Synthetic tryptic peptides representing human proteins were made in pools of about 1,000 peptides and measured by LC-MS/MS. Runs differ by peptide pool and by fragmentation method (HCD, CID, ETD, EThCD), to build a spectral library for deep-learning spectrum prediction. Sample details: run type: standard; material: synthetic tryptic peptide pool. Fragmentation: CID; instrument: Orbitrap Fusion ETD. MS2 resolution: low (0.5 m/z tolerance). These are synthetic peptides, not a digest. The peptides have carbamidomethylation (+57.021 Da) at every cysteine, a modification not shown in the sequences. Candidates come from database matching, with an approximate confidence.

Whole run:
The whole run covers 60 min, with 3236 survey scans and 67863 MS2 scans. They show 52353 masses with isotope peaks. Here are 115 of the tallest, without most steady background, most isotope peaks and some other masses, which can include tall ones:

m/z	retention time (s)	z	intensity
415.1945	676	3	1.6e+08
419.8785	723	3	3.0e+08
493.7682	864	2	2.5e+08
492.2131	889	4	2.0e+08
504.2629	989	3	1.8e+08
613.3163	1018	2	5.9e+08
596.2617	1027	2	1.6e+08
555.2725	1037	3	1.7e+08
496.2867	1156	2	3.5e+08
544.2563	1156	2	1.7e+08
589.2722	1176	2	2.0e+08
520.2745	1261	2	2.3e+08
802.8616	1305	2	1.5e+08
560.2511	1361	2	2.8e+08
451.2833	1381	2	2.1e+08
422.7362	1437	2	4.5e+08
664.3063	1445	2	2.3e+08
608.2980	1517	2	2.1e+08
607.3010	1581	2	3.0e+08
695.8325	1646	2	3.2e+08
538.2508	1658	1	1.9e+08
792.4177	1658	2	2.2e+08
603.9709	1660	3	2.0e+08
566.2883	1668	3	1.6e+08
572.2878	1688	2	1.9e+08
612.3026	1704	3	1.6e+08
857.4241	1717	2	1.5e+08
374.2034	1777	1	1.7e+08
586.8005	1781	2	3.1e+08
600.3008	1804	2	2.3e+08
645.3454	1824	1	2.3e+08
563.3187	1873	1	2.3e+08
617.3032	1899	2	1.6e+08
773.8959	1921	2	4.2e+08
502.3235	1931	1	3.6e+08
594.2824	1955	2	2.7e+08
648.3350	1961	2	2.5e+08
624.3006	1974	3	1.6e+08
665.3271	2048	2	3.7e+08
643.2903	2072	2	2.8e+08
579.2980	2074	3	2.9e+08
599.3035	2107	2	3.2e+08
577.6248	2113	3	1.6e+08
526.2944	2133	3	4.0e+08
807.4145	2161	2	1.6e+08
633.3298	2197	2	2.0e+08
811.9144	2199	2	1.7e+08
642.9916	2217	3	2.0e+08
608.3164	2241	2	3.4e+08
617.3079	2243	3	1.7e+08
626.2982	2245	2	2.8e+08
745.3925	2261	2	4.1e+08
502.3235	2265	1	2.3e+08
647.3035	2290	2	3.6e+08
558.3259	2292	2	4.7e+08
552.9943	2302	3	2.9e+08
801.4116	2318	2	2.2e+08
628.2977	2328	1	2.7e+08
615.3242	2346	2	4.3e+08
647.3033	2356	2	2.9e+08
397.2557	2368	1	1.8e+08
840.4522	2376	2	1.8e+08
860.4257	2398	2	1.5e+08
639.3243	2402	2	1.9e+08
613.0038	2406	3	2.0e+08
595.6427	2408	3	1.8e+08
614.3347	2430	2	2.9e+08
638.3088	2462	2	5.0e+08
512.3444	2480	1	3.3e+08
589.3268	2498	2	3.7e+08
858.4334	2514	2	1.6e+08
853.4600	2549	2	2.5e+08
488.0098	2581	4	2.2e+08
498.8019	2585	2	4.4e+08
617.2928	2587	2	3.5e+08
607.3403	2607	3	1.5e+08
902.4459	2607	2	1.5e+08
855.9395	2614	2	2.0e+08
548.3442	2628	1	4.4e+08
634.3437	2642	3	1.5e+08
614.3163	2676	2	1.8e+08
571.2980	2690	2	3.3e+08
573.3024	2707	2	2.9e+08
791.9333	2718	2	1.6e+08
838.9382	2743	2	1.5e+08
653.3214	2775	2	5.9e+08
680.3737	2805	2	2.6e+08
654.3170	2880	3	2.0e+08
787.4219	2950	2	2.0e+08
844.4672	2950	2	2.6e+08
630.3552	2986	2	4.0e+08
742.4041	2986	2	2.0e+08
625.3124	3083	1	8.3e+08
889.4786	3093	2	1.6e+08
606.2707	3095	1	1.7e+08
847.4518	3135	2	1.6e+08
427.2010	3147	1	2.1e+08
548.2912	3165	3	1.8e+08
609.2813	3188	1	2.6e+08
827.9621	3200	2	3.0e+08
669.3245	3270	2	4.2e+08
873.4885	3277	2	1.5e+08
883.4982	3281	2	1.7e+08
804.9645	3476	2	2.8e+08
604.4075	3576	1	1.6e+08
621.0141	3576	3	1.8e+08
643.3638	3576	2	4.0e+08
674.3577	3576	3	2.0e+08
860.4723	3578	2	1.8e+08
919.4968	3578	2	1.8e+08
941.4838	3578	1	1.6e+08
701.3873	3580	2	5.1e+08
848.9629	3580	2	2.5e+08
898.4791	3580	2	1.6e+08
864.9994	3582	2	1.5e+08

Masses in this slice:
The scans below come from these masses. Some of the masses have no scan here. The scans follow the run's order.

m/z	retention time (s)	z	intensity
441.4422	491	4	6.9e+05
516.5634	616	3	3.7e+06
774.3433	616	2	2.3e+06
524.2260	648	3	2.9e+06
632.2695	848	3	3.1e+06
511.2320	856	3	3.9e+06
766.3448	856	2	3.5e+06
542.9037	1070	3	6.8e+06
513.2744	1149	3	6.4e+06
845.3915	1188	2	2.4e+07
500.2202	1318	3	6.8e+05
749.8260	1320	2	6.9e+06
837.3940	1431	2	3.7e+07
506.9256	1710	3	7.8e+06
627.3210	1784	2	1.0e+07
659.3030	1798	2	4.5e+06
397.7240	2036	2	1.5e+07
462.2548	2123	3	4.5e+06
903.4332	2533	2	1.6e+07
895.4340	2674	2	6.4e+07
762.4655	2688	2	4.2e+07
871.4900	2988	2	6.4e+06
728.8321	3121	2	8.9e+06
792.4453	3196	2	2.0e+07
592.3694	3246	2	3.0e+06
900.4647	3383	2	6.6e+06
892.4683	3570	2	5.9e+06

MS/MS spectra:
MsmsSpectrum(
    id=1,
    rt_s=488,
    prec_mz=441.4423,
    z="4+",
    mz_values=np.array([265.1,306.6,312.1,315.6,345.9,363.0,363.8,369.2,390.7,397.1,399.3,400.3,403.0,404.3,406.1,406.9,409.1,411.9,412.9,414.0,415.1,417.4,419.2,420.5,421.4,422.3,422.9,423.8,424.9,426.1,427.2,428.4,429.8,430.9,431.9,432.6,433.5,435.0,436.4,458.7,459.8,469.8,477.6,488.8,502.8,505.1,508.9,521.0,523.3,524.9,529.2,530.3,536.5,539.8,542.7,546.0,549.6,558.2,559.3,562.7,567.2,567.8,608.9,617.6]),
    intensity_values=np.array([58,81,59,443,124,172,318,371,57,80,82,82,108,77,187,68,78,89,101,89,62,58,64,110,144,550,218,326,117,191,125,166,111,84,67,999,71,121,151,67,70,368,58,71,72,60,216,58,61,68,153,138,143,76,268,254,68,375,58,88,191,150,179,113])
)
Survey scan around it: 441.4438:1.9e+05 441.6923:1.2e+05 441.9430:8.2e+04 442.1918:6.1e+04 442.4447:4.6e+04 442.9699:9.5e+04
Candidate sequences:
1) HTGEKPHACDTCGHR, probability 99%
Annotated peaks: [(315.6, "y5++"), (369.2, "y3"), (567.2, "b10++"), (529.2, "y4"), (429.8, "b8++"), (488.8, "y8++"), (312.1, "y2")]

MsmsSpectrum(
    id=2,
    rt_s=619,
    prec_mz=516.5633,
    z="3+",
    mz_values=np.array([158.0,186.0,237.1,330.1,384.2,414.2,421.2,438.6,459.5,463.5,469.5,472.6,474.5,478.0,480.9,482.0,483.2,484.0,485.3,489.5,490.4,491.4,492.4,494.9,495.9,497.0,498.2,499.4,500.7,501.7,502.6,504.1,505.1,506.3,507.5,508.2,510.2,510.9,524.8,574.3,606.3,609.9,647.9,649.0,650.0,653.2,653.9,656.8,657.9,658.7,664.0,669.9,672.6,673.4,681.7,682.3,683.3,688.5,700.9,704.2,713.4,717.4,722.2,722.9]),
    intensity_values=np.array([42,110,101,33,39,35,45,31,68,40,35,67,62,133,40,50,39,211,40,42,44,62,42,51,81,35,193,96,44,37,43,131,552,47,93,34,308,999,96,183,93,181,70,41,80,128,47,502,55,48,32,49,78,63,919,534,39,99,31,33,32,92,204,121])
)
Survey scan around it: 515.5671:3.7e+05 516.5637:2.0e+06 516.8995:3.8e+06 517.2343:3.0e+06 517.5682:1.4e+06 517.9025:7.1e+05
Candidate sequences:
1) NAGSAVTM[Oxidation]SDEHANK, probability 99%
Annotated peaks: [(510.9, "p-H2O+++"), (681.7, "y13++"), (574.3, "y10++"), (609.9, "y11++"), (653.2, "y12++"), (186.0, "b2"), (524.8, "y9++"), (717.4, "y14++"), (330.1, "b4"), (713.4, "y6")]

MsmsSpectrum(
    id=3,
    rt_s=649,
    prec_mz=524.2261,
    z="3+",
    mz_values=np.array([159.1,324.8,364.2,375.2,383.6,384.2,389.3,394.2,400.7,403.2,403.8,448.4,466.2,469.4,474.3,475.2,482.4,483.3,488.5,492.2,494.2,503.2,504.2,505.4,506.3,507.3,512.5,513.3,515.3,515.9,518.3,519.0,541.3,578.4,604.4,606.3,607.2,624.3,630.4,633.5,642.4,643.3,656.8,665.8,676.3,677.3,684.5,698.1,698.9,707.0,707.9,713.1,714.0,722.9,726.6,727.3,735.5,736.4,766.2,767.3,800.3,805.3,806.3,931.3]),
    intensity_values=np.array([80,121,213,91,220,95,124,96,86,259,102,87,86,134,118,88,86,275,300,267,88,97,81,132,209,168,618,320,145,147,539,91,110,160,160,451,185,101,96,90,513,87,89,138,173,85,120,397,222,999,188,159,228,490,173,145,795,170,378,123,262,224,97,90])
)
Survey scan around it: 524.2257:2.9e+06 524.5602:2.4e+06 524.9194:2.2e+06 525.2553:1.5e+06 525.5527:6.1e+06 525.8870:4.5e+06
Candidate sequences:
1) TGEKPYECNQCGK, probability 80%
2) TGEQPYECNKCGK, probability 20%
The fragments do not clearly separate these candidates.
Annotated peaks, assuming the first: [(707.0, "y11++"), (735.5, "y12++"), (518.3, "p-H2O+++"), (642.4, "y10++"), (606.3, "y5"), (766.2, "y6"), (483.3, "b8++"), (492.2, "y4"), (403.2, "b7++"), (805.3, "b7"), (383.6, "y6++"), (364.2, "y3"), (607.2, "y5 isotope"), (676.3, "b6"), (604.4, "b10++"), (578.4, "y9++"), (767.3, "y6 isotope"), (684.5, "b11++"), (474.3, "b8-H2O++ or y4-H2O"), (806.3, "b7 isotope"), (394.2, "b7-H2O++"), (448.4, "y7++"), (677.3, "b6 isotope"), (159.1, "b2")]

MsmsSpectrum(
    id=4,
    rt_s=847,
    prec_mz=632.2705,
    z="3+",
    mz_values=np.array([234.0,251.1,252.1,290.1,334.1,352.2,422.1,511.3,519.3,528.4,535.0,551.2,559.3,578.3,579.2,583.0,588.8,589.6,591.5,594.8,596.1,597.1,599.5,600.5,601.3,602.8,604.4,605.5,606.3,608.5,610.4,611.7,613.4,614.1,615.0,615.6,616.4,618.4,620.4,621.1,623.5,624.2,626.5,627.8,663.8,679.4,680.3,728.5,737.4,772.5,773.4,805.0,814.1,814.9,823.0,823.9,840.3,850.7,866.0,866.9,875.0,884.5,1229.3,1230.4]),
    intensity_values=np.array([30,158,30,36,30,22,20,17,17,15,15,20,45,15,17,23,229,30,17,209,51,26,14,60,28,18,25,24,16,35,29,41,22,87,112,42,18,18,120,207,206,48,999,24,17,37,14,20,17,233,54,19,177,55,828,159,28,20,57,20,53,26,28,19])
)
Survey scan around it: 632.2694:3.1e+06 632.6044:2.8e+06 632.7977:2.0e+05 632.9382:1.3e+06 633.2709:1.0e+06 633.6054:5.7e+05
Candidate sequences:
1) LHTADKPYECEECDK, probability 45%
2) IHTGEEPYKCEECDK, probability 40%
The fragments do not clearly separate these candidates.
Annotated peaks, assuming the first: [(626.5, "p-H2O+++"), (823.0, "y13++"), (772.5, "y12++"), (588.8, "y14-H2O+++"), (594.8, "y14+++"), (814.1, "y13-H2O++"), (251.1, "b2"), (615.0, "y9++"), (875.0, "b14++"), (679.4, "y10++"), (608.5, "b10++"), (1229.3, "y9"), (840.3, "y6"), (352.2, "b3"), (422.1, "y3"), (551.2, "y4"), (1230.4, "y9 isotope")]

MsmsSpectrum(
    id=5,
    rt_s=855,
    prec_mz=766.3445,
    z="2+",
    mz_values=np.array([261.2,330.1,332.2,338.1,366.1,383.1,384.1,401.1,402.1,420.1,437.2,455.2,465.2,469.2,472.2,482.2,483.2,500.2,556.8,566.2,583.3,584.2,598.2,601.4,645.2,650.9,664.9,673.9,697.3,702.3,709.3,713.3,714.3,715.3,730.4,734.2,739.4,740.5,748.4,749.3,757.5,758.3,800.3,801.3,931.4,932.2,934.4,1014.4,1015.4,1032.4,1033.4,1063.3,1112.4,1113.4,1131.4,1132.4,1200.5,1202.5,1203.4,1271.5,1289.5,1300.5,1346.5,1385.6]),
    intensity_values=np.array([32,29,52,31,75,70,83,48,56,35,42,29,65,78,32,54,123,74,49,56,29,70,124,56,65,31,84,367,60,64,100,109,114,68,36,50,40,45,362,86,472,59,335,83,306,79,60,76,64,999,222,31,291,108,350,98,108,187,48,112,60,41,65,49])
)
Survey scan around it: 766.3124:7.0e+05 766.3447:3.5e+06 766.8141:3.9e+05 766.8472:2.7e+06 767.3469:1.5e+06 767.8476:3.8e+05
Against scan 2, this peptide measures about 15.99 Da lighter. The peaks in common include that scan's b4 and y6. Moved by the same mass, divided by the ion's charge: scan 2's y10++ to 566.2, y12++ to 645.2, y13++ to 673.9, y14++ to 709.3.
Candidate sequences:
1) NAGSAVTMSDEHANK, probability 99%
Annotated peaks: [(1032.4, "y9"), (757.5, "p-H2O++"), (673.9, "y13++"), (1131.4, "y10"), (800.3, "y7"), (931.4, "y8"), (1033.4, "y9 isotope"), (1202.5, "y11"), (598.2, "y5"), (483.2, "b6-NH3"), (714.3, "b8-H2O"), (1271.5, "b13"), (713.3, "y6"), (1200.5, "b12"), (709.3, "y14++"), (1132.4, "y10 isotope"), (664.9, "y13-H2O++"), (384.1, "b5-NH3"), (932.2, "y8 isotope"), (469.2, "y4"), (1014.4, "y9-H2O"), (500.2, "b6"), (383.1, "b5-H2O"), (584.2, "b7-NH3"), (645.2, "y12++"), (1346.5, "y13"), (934.4, "b10"), (1289.5, "y12"), (601.4, "b7"), (566.2, "y10++"), (482.2, "b6-H2O"), (332.2, "y3"), (1385.6, "b14"), (1203.4, "y11 isotope"), (401.1, "b5"), (472.2, "a6"), (261.2, "y2"), (1063.3, "b11"), (330.1, "b4"), (583.3, "b7-H2O")]

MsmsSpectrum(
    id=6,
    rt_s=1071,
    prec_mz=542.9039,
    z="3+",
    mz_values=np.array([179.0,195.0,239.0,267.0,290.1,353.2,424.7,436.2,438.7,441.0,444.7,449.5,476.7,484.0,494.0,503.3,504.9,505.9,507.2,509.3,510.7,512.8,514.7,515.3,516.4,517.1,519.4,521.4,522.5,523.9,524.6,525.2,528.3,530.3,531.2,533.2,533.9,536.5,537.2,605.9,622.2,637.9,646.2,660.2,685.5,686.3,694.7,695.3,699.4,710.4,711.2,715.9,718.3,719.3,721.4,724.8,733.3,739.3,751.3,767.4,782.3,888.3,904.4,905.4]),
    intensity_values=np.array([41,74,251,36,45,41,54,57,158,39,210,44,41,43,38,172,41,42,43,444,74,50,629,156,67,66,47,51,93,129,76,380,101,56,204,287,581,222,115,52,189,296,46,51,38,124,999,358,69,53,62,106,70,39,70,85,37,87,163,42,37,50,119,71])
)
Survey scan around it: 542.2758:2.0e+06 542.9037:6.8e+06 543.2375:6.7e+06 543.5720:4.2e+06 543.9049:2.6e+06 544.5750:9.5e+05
Candidate sequences:
1) THNGESLHEWKEC, probability 99%
Annotated peaks: [(694.7, "y11++"), (509.3, "y12+++"), (637.9, "y10++"), (239.0, "b2"), (444.7, "y6++"), (622.2, "y4"), (503.3, "b9++"), (751.3, "y5"), (438.7, "b8++"), (537.2, "p-H2O+++"), (715.9, "b12-H2O++"), (739.3, "b7"), (724.8, "b12++"), (436.2, "y3"), (660.2, "b11++"), (888.3, "y6"), (290.1, "y2-H2O"), (179.0, "y1"), (353.2, "b3"), (733.3, "y5-H2O")]

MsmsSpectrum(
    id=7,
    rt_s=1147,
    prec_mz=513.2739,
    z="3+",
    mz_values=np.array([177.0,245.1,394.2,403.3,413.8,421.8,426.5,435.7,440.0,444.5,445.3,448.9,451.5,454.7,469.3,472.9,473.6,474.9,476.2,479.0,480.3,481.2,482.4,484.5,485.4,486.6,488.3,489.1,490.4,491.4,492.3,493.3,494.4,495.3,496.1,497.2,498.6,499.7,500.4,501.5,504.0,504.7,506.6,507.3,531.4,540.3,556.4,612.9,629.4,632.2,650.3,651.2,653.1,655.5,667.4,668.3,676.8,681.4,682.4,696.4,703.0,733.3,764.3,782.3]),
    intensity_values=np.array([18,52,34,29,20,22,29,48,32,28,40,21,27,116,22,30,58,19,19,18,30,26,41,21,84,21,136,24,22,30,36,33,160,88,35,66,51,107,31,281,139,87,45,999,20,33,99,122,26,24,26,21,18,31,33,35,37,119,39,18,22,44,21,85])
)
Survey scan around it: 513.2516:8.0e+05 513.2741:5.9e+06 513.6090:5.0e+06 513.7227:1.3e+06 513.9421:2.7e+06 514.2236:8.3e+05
Candidate sequences:
1) RSSSLTTHQIIHTG, probability 98%
Annotated peaks: [(507.3, "p-H2O+++"), (612.9, "b11++"), (681.4, "b12++"), (454.7, "b12+++"), (499.7, "b9++"), (556.4, "b10++"), (504.7, "y9++"), (733.3, "b7"), (668.3, "y6"), (540.3, "y5")]

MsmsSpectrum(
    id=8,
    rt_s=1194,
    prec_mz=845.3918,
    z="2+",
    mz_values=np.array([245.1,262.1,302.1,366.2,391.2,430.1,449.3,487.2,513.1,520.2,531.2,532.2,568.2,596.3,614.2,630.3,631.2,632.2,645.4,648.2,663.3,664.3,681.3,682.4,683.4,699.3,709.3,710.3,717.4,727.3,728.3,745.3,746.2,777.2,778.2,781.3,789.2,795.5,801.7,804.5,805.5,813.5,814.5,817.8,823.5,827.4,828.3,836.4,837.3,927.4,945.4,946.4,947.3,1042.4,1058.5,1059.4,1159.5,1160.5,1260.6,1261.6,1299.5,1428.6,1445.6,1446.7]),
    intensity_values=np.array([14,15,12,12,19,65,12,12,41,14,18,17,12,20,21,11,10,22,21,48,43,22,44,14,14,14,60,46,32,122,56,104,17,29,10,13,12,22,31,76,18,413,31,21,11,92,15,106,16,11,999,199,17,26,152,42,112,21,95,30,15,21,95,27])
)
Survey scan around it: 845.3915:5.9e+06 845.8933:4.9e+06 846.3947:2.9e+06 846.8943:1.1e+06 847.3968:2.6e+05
Candidate sequences:
1) PM[Oxidation]GQTTLPAEQEESR, probability 99%
Annotated peaks: [(945.4, "y8"), (946.4, "y8 isotope"), (1058.5, "y9"), (727.3, "b7-H2O"), (1159.5, "y10"), (836.4, "p-H2O++"), (745.3, "b7"), (1260.6, "y11"), (1445.6, "y13"), (430.1, "b4"), (648.2, "y5"), (1059.4, "y9 isotope"), (513.1, "b5-H2O"), (717.4, "a7"), (1261.6, "y11 isotope"), (777.2, "y6"), (1446.7, "y13 isotope"), (1042.4, "b10"), (632.2, "b6"), (614.2, "b6-H2O"), (1160.5, "y10 isotope"), (746.2, "b7 isotope"), (262.1, "y2"), (520.2, "y4"), (778.2, "y6 isotope")]

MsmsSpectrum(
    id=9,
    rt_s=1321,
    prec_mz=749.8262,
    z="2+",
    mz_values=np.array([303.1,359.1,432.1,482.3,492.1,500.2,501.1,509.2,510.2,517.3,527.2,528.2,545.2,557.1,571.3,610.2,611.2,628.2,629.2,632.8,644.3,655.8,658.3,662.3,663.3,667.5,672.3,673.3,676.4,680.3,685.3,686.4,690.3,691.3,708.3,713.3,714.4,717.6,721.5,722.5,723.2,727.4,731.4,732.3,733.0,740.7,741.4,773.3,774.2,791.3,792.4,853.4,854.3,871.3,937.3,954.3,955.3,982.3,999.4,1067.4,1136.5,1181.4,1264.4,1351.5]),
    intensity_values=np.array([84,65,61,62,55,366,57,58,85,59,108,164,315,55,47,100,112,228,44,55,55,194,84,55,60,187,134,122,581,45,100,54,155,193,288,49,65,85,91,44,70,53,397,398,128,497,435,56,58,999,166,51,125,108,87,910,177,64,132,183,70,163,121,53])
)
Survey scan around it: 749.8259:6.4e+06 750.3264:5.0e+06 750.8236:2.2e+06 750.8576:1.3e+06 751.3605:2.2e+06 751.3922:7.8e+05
Candidate sequences:
1) STENLYYQHQSE, probability 99%
Annotated peaks: [(791.3, "y6"), (954.3, "y7"), (676.4, "b11++"), (740.7, "p-H2O++"), (500.2, "y4"), (545.2, "b5"), (708.3, "b6"), (628.2, "y5"), (655.8, "y10++"), (691.3, "b6-NH3"), (1067.4, "y8"), (955.3, "y7 isotope"), (792.4, "y6 isotope"), (528.2, "b5-NH3"), (1181.4, "y9"), (690.3, "b6-H2O"), (999.4, "b8"), (854.3, "b7-NH3"), (1264.4, "b10"), (611.2, "y5-NH3"), (527.2, "b5-H2O"), (871.3, "b7"), (610.2, "y5-H2O"), (937.3, "y7-NH3"), (1136.5, "b9"), (982.3, "b8-NH3"), (482.3, "y4-H2O"), (432.1, "b4"), (517.3, "a5"), (774.2, "y6-NH3"), (501.1, "y4 isotope"), (773.3, "y6-H2O"), (632.8, "b10++"), (1351.5, "b11"), (853.4, "b7-H2O"), (680.3, "a6"), (629.2, "y5 isotope")]

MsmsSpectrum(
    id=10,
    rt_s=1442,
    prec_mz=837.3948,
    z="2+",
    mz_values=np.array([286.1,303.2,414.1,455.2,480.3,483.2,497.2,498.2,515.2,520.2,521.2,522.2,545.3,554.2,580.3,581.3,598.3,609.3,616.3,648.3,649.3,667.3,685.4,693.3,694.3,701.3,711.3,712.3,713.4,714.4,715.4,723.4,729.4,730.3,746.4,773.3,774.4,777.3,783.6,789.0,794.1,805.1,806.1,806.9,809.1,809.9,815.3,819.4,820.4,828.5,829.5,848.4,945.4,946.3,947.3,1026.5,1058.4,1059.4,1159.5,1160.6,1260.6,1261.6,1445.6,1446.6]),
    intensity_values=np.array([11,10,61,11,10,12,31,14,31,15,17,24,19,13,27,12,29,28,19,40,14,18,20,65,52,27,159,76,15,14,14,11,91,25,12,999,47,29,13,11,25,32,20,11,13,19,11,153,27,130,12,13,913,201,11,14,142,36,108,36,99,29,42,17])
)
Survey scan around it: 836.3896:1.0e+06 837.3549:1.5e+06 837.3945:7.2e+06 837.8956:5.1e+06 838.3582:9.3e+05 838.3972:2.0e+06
Relative to scan 8, the neutral mass is about 15.99 Da lighter. Recurring here: scan 8's y4, y5, y6, y8, y9, y10, y11 and y13. Shifted by that mass: scan 8's b4 to 414.1, b7 to 729.4, b10 to 1026.5.
Candidate sequences:
1) PMGQTTLPAEQEESR, probability 99%
Annotated peaks: [(945.4, "y8"), (946.3, "y8 isotope"), (711.3, "b7-H2O"), (1058.4, "y9"), (828.5, "p-H2O++"), (1159.5, "y10"), (1260.6, "y11"), (729.4, "b7"), (414.1, "b4"), (1445.6, "y13"), (648.3, "y5"), (1160.6, "y10 isotope"), (1059.4, "y9 isotope"), (497.2, "b5-H2O"), (515.2, "b5"), (1261.6, "y11 isotope"), (598.3, "b6-H2O"), (777.3, "y6"), (701.3, "a7"), (580.3, "y10++"), (730.3, "b7 isotope"), (1446.6, "y13 isotope"), (520.2, "y4"), (1026.5, "b10"), (649.3, "y5 isotope")]

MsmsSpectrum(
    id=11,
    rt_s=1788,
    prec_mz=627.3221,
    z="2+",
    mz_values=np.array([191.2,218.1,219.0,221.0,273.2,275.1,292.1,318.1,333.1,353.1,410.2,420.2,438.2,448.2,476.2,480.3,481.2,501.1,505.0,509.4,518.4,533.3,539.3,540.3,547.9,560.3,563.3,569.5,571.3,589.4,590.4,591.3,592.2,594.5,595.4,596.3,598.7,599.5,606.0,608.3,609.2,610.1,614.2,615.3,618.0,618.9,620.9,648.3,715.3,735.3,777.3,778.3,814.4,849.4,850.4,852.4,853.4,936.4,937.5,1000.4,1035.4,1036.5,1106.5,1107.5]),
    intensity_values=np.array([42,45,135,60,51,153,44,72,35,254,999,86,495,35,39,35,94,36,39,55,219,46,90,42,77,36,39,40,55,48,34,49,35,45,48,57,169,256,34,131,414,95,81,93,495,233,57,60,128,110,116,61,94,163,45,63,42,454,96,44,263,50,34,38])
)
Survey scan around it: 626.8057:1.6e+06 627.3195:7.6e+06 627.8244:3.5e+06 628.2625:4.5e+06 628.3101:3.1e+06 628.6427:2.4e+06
Candidate sequences:
1) FAVSNSDLSSVK, probability 99%
Annotated peaks: [(618.0, "p-H2O++"), (936.4, "y9"), (1035.4, "y10"), (518.4, "y10++"), (849.4, "y8"), (219.0, "b2"), (735.3, "y7"), (937.5, "y9 isotope"), (420.2, "y4"), (318.1, "b3"), (648.3, "y6"), (1036.5, "y10 isotope"), (533.3, "y5"), (850.4, "y8 isotope"), (191.2, "a2"), (1107.5, "b11"), (501.1, "b5-H2O"), (333.1, "y3"), (1106.5, "y11")]

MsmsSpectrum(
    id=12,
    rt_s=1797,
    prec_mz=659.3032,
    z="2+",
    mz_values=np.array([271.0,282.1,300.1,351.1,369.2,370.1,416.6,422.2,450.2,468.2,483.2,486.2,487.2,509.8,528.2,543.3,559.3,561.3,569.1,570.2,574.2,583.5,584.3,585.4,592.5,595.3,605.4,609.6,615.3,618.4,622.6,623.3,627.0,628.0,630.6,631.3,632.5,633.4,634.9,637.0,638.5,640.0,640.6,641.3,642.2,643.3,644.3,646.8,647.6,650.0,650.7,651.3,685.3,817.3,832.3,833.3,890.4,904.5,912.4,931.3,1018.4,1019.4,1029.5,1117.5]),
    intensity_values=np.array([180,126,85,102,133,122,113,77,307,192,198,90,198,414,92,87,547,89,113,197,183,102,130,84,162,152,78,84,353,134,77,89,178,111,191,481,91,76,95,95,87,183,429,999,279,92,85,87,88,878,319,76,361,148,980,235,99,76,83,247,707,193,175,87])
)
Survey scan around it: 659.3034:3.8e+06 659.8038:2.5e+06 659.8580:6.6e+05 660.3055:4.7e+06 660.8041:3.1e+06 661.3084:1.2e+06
Candidate sequences:
1) EAVSVM[Oxidation]DSLVHD, probability 99%
Annotated peaks: [(832.3, "y7"), (650.0, "p-H2O++"), (1018.4, "y9"), (559.3, "y10++"), (509.8, "y9++"), (685.3, "y6"), (615.3, "b6-H2O"), (931.3, "y8"), (833.3, "y7 isotope"), (483.2, "y4"), (570.2, "y5"), (1019.4, "y9 isotope"), (468.2, "b5-H2O"), (271.0, "y2"), (1029.5, "b10-H2O"), (817.3, "b8-H2O"), (369.2, "b4-H2O"), (282.1, "b3-H2O"), (370.1, "y3"), (416.6, "y7++"), (486.2, "b5"), (1117.5, "y10"), (300.1, "b3")]

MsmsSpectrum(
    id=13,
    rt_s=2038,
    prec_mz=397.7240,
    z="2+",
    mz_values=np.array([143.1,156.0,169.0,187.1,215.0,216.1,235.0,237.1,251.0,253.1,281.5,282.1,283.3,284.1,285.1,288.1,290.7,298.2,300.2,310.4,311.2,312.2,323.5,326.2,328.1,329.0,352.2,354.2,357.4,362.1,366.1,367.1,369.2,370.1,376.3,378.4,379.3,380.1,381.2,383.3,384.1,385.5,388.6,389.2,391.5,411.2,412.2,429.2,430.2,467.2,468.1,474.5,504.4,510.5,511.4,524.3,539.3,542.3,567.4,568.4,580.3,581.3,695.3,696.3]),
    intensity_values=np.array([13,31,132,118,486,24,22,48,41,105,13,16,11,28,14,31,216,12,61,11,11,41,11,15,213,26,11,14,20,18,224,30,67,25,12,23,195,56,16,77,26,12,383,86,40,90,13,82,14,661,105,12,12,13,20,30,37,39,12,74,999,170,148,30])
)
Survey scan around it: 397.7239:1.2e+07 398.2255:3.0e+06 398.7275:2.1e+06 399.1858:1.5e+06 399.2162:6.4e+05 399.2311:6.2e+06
Candidate sequences:
1) VDITLPH, probability 99%
Annotated peaks: [(580.3, "y5"), (467.2, "y4"), (215.0, "b2"), (388.6, "p-H2O++"), (366.1, "y3"), (290.7, "y5++"), (328.1, "b3"), (581.3, "y5 isotope"), (695.3, "y6"), (187.1, "a2"), (468.1, "y4 isotope"), (253.1, "y2"), (411.2, "b4-H2O"), (429.2, "b4"), (300.2, "a3"), (542.3, "b5"), (156.0, "y1"), (524.3, "b5-H2O"), (696.3, "y6 isotope"), (367.1, "y3 isotope"), (235.0, "y2-H2O"), (430.2, "b4 isotope"), (412.2, "b4-H2O isotope")]

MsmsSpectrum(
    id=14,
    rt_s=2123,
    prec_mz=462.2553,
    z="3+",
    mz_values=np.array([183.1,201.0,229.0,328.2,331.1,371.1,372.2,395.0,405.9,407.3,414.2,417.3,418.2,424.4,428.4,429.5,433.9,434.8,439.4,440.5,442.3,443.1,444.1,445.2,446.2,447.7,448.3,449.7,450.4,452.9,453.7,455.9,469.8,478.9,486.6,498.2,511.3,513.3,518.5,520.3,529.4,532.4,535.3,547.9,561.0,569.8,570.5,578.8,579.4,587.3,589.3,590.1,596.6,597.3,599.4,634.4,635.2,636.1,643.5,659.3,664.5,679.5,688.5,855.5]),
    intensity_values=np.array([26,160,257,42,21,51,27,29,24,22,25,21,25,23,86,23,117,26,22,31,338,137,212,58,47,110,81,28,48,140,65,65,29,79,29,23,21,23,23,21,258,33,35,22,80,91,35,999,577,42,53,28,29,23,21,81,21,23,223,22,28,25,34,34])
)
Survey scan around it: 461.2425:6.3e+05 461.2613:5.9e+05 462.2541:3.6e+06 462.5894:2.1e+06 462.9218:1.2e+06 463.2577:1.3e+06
Candidate sequences:
1) VEVTTPVHDFLK, probability 99%
Annotated peaks: [(578.8, "y10++"), (529.4, "y9++"), (229.0, "b2"), (643.5, "y11++"), (201.0, "a2"), (569.8, "y10-H2O++"), (428.4, "y7++"), (634.4, "y11-H2O++"), (478.9, "y8++"), (328.2, "b3"), (855.5, "y7"), (407.3, "y3"), (659.3, "y5")]

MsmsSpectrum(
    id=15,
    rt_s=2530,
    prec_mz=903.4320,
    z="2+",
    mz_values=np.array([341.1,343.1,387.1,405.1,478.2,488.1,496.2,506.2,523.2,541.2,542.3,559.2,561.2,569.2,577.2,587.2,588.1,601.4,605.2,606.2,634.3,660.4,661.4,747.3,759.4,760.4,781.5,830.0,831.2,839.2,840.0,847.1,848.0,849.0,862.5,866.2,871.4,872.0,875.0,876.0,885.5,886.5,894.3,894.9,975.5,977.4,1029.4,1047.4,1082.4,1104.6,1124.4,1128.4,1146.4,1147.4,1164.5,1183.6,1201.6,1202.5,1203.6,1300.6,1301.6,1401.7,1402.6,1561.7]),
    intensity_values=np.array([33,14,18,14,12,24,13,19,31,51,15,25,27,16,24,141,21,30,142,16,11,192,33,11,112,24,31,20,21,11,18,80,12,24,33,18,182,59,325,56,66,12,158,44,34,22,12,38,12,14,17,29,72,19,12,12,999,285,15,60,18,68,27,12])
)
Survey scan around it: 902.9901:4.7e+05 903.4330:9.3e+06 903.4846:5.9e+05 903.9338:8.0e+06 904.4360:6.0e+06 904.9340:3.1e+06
Candidate sequences:
1) M[Oxidation]PCTVPETDVPQLFR, probability 99%
Annotated peaks: [(1201.6, "y10"), (1202.5, "y10 isotope"), (660.4, "y5"), (894.3, "p-H2O++"), (605.2, "b5"), (587.2, "b5-H2O"), (759.4, "y6"), (1146.4, "b10"), (1401.7, "y12"), (1300.6, "y11"), (1047.4, "b9"), (975.5, "y8"), (661.4, "y5 isotope"), (781.5, "y13++"), (601.4, "y10++"), (1128.4, "b10-H2O"), (1402.6, "y12 isotope"), (488.1, "b4-H2O"), (760.4, "y6 isotope"), (577.2, "a5"), (831.2, "b7"), (506.2, "b4"), (1147.4, "b10 isotope"), (1301.6, "y11 isotope"), (387.1, "b3-H2O"), (606.2, "b5 isotope"), (1029.4, "b9-H2O")]

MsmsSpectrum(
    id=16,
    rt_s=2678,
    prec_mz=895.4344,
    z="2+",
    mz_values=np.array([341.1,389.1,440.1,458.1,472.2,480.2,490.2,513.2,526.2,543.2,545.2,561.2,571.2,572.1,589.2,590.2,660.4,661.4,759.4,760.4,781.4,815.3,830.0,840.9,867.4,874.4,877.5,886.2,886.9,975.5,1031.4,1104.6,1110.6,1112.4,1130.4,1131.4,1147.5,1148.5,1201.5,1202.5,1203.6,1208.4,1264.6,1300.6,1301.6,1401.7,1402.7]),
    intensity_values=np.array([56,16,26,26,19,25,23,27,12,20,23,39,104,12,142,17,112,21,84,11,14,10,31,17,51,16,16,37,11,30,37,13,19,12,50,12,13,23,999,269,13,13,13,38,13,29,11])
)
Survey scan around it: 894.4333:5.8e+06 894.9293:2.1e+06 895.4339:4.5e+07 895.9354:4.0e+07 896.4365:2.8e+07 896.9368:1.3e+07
Relative to scan 15, the neutral mass is about 16.00 Da lighter. Recurring here: that scan's y5, y6, y8, y10, y11 and y12. Shifted by that mass: scan 15's b4 to 490.2, b5 to 589.2, b7 to 815.3, b9 to 1031.4, b10 to 1130.4.
Candidate sequences:
1) MPCTVPETDVPQLFR, probability 99%
Annotated peaks: [(1201.5, "y10"), (1202.5, "y10 isotope"), (589.2, "b5"), (660.4, "y5"), (571.2, "b5-H2O"), (759.4, "y6"), (1130.4, "b10"), (561.2, "a5"), (1300.6, "y11"), (1031.4, "b9"), (830.0, "y14++"), (975.5, "y8"), (1401.7, "y12"), (490.2, "b4"), (661.4, "y5 isotope"), (472.2, "b4-H2O"), (590.2, "b5 isotope"), (1301.6, "y11 isotope"), (1112.4, "b10-H2O"), (572.1, "b5-H2O isotope"), (1131.4, "b10 isotope"), (760.4, "y6 isotope"), (1402.7, "y12 isotope"), (815.3, "b7")]

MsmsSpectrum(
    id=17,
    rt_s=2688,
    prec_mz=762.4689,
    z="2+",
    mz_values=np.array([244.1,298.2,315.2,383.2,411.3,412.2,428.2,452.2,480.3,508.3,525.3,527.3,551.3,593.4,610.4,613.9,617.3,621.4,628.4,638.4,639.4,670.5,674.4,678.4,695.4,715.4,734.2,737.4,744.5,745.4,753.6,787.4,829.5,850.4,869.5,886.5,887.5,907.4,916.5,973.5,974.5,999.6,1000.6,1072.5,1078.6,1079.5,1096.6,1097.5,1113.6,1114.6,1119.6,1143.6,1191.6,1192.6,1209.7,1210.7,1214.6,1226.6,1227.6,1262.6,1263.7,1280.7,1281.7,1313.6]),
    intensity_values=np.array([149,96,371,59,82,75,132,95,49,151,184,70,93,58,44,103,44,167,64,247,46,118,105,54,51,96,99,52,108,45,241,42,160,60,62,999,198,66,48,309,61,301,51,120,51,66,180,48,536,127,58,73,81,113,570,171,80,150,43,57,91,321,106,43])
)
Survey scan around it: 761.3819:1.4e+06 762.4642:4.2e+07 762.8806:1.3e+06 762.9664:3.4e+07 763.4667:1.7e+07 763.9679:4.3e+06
Candidate sequences:
1) LAIINLGNSTVIAPK, probability 45%
2) LALINLGNSTVIAPK, probability 45%
I/L variants: identical fragment masses.
Annotated peaks, assuming the first: [(886.5, "y9"), (1209.7, "b12"), (1113.6, "y11"), (315.2, "y3"), (1280.7, "b13"), (999.6, "y10"), (638.4, "b6"), (753.6, "p-H2O++"), (887.5, "y9 isotope"), (525.3, "b5"), (1096.6, "b11"), (1210.7, "b12 isotope"), (621.4, "b6-NH3"), (829.5, "y8"), (508.3, "b5-NH3"), (1226.6, "y12"), (244.1, "y2"), (428.2, "y4"), (1114.6, "y11 isotope"), (670.5, "y13++"), (1192.6, "b12-NH3"), (1281.7, "b13 isotope"), (613.9, "y12++"), (298.2, "b3"), (715.4, "y7"), (1263.7, "b13-NH3"), (411.3, "b4"), (1191.6, "b12-H2O"), (527.3, "y5"), (1079.5, "b11-NH3"), (628.4, "y6"), (869.5, "y9-NH3"), (383.2, "a4"), (1262.6, "b13-H2O"), (678.4, "b7-NH3"), (1000.6, "y10 isotope"), (1078.6, "b11-H2O"), (695.4, "b7"), (1097.5, "b11 isotope"), (639.4, "b6 isotope"), (1227.6, "y12 isotope")]

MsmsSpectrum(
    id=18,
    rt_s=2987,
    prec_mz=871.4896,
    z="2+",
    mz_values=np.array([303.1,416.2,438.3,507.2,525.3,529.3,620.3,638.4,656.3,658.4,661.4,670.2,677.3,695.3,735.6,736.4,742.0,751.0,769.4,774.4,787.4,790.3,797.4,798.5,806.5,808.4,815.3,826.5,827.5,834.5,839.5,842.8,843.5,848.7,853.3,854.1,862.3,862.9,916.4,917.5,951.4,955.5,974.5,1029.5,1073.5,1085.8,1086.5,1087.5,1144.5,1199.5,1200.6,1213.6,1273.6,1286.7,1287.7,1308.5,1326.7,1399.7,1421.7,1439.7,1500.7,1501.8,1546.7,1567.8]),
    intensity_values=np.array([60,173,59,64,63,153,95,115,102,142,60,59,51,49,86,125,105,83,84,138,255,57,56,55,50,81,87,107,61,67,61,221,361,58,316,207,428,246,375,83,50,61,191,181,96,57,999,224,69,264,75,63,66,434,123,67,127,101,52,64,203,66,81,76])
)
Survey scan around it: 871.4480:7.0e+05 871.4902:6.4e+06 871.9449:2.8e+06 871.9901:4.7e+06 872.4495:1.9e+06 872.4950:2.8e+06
Candidate sequences:
1) LQTLSLGLEEELLQR, probability 99%
Annotated peaks: [(1086.5, "y9"), (1286.7, "y11"), (862.3, "p-H2O++"), (916.4, "y7"), (1199.5, "y10"), (787.4, "y6"), (1087.5, "y9 isotope"), (1500.7, "y13"), (1029.5, "y8"), (416.2, "y3"), (529.3, "y4"), (658.4, "y5"), (1326.7, "b12"), (1287.7, "y11 isotope"), (638.4, "b6-H2O"), (826.5, "b8"), (742.0, "y13-H2O++"), (656.3, "b6"), (1399.7, "y12"), (769.4, "y6-H2O"), (751.0, "y13++"), (917.5, "y7 isotope"), (808.4, "b8-H2O"), (1567.8, "b14"), (1200.6, "y10 isotope"), (1308.5, "b12-H2O"), (1501.8, "y13 isotope"), (1439.7, "b13"), (1213.6, "b11"), (525.3, "b5-H2O"), (827.5, "b8 isotope"), (955.5, "b9"), (303.1, "y2"), (438.3, "b4-H2O"), (1421.7, "b13-H2O"), (695.3, "b7-H2O")]

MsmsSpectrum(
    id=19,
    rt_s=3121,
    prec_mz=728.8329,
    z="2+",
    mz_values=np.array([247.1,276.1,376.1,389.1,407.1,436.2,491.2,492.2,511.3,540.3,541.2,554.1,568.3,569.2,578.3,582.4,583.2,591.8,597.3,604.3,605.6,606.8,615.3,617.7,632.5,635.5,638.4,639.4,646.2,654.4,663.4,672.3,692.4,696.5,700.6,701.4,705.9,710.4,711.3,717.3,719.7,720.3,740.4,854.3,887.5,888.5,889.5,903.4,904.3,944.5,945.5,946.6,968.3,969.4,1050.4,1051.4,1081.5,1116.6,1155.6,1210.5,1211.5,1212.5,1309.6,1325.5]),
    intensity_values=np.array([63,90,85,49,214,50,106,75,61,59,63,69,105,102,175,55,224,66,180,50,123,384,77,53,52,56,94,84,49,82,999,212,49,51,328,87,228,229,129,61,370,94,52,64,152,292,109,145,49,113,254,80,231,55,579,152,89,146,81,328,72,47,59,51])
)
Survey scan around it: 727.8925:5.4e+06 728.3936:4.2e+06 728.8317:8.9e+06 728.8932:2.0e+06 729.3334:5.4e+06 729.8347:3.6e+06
Candidate sequences:
1) FDLINHYFCDL, probability 99%
Annotated peaks: [(663.4, "b10++"), (1050.4, "b8"), (719.7, "p-H2O++"), (1210.5, "b9"), (968.3, "y7"), (407.1, "y3"), (1051.4, "b8 isotope"), (903.4, "b7"), (1081.5, "y8"), (376.1, "b3"), (1211.5, "b9 isotope"), (554.1, "y4"), (854.3, "y6"), (541.2, "y8++"), (247.1, "y2"), (717.3, "y5"), (1309.6, "y10"), (969.4, "y7 isotope"), (740.4, "b6"), (1325.5, "b10"), (389.1, "y3-H2O"), (904.3, "b7 isotope")]

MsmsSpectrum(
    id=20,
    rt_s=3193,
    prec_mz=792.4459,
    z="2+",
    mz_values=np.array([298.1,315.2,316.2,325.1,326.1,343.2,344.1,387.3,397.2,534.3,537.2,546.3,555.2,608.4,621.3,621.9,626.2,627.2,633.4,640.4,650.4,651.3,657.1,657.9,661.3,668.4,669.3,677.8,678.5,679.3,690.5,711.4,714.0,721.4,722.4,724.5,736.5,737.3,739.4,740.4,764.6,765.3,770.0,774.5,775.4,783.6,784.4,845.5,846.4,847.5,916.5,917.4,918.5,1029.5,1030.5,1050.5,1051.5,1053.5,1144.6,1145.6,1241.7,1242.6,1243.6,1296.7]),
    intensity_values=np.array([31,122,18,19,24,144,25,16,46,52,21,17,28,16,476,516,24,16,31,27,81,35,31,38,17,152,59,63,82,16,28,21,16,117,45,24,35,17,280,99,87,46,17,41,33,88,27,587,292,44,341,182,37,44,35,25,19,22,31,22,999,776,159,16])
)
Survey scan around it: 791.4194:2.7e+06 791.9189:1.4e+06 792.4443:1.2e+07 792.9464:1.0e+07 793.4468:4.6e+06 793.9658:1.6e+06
Candidate sequences:
1) ASALPDLAPDVFVLR, probability 99%
Annotated peaks: [(1241.7, "y11"), (1242.6, "y11 isotope"), (845.5, "y7"), (621.3, "y11++"), (916.5, "y8"), (846.4, "y7 isotope"), (739.4, "b8"), (917.4, "y8 isotope"), (668.4, "b7"), (343.2, "b4"), (315.2, "a4"), (721.4, "b8-H2O"), (740.4, "b8 isotope"), (783.6, "p-H2O++"), (650.4, "b7-H2O"), (677.8, "y12++"), (669.3, "b7 isotope"), (534.3, "y4"), (1029.5, "y9"), (1030.5, "y9 isotope"), (633.4, "y5"), (1144.6, "y10"), (555.2, "b6"), (640.4, "a7"), (1050.5, "b11"), (326.1, "b4-NH3"), (1145.6, "y10 isotope"), (711.4, "a8"), (537.2, "b6-H2O"), (1051.5, "b11 isotope"), (387.3, "y3"), (1296.7, "b13")]

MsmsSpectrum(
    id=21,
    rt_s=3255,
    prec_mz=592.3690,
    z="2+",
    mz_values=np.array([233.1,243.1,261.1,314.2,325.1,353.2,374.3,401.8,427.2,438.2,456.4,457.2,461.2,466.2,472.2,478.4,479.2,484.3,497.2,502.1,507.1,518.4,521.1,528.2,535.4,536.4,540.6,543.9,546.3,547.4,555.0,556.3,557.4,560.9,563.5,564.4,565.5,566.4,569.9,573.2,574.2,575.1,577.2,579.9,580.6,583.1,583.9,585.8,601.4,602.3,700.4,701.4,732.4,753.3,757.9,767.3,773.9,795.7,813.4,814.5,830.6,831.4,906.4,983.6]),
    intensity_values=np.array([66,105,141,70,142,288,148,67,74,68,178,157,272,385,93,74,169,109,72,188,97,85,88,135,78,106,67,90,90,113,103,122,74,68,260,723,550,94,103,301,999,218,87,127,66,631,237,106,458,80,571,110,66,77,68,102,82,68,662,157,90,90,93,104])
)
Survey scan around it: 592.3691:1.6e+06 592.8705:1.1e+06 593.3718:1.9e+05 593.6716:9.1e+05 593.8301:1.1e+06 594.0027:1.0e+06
Candidate sequences:
1) EAGLLVELVLK, probability 99%
Annotated peaks: [(813.4, "y7"), (700.4, "y6"), (601.4, "y5"), (466.2, "b5-H2O"), (353.2, "b4-H2O"), (814.5, "y7 isotope"), (701.4, "y6 isotope"), (484.3, "b5"), (243.1, "y2-NH3"), (983.6, "y9"), (472.2, "y4"), (906.4, "b9-H2O"), (602.3, "y5 isotope")]

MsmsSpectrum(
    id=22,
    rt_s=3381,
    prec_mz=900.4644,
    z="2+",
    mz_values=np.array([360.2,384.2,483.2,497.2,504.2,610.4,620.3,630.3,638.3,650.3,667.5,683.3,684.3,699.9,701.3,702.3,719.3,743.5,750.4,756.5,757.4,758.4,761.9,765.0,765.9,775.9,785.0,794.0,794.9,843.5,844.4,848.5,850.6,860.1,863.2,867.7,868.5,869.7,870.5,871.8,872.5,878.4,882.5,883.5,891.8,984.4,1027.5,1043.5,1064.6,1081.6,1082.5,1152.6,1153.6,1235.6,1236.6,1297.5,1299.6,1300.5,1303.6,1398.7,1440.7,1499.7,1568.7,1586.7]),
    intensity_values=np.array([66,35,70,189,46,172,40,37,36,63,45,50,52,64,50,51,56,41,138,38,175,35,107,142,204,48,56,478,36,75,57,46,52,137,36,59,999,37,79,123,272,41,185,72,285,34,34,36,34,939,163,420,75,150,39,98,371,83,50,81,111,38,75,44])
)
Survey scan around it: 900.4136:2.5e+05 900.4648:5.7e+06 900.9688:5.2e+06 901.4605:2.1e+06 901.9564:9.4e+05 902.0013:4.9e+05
Candidate sequences:
1) NVSTVM[Oxidation]APNLFLHQGR, probability 99%
Annotated peaks: [(1081.6, "y9"), (794.0, "y14++"), (1152.6, "y10"), (1299.6, "y11"), (497.2, "y4"), (757.4, "y6"), (610.4, "y5"), (1082.5, "y9 isotope"), (750.4, "y13++"), (1440.7, "b13"), (1300.5, "y11 isotope"), (1398.7, "y12"), (870.5, "y7"), (1153.6, "y10 isotope"), (843.5, "y15++"), (483.2, "b5-H2O"), (360.2, "y3"), (699.9, "y12++"), (650.3, "y11++"), (719.3, "b7"), (702.3, "b7-NH3"), (1303.6, "b12"), (701.3, "b7-H2O"), (620.3, "a6"), (1499.7, "y13"), (630.3, "b6-H2O"), (1043.5, "b10"), (384.2, "b4-H2O"), (758.4, "y6 isotope"), (1064.6, "y9-NH3"), (984.4, "y8")]

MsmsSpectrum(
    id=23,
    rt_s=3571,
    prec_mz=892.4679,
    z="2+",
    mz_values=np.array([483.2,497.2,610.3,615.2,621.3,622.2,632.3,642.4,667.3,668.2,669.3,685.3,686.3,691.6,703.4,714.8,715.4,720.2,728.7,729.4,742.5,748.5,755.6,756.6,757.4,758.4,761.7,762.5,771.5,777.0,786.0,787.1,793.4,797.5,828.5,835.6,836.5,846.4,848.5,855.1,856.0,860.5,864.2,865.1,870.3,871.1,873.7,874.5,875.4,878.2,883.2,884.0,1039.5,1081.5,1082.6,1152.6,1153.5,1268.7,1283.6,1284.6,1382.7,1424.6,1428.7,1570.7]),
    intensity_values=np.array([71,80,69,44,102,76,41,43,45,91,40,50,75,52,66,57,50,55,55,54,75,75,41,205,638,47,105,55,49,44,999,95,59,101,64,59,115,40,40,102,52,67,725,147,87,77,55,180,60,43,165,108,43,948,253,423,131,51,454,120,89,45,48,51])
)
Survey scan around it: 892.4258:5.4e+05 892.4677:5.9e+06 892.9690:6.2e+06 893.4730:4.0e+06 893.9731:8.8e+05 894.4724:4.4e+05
Against scan 22, this peptide measures about 15.99 Da lighter. The peaks in common include scan 22's y4, y5, y6, y7, y9 and y10. Moved by the same mass, divided by the ion's charge: that scan's b7 to 703.4, b13 to 1424.6, y11 to 1283.6, y11++ to 642.4, y12 to 1382.7.
Candidate sequences:
1) NVSTVMAPNLFLHQGR, probability 99%
Annotated peaks: [(786.0, "y14++"), (1081.5, "y9"), (757.4, "y6"), (1283.6, "y11"), (1152.6, "y10"), (1082.6, "y9 isotope"), (883.2, "p-H2O++"), (1153.5, "y10 isotope"), (1284.6, "y11 isotope"), (1382.7, "y12"), (870.3, "y7"), (497.2, "y4"), (686.3, "b7-NH3"), (742.5, "y13++"), (483.2, "b5-H2O"), (610.3, "y5"), (703.4, "b7"), (835.6, "y15++"), (1570.7, "y14"), (685.3, "b7-H2O"), (758.4, "y6 isotope"), (1424.6, "b13"), (615.2, "b6-NH3"), (642.4, "y11++"), (632.3, "b6")]

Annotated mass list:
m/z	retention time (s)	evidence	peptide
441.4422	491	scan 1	HTGEKPHACDTCGHR
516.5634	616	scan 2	NAGSAVTM[Oxidation]SDEHANK
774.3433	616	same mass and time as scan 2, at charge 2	NAGSAVTM[Oxidation]SDEHANK
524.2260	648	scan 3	TGEKPYECNQCGK (uncertain)
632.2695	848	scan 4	LHTADKPYECEECDK (only a guess)
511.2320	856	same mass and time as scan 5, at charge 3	NAGSAVTMSDEHANK
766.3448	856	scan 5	NAGSAVTMSDEHANK
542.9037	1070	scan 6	THNGESLHEWKEC
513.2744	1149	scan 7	RSSSLTTHQIIHTG
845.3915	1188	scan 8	PM[Oxidation]GQTTLPAEQEESR
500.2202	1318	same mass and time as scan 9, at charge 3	STENLYYQHQSE
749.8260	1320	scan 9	STENLYYQHQSE
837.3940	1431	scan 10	PMGQTTLPAEQEESR
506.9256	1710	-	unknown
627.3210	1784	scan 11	FAVSNSDLSSVK
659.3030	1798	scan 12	EAVSVM[Oxidation]DSLVHD
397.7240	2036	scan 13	VDITLPH
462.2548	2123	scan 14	VEVTTPVHDFLK
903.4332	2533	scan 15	M[Oxidation]PCTVPETDVPQLFR
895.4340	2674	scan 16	MPCTVPETDVPQLFR
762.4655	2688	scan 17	LAIINLGNSTVIAPK (I or L uncertain)
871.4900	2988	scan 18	LQTLSLGLEEELLQR
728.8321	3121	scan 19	FDLINHYFCDL
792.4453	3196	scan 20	ASALPDLAPDVFVLR
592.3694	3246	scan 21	EAGLLVELVLK
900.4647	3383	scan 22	NVSTVM[Oxidation]APNLFLHQGR
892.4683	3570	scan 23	NVSTVMAPNLFLHQGR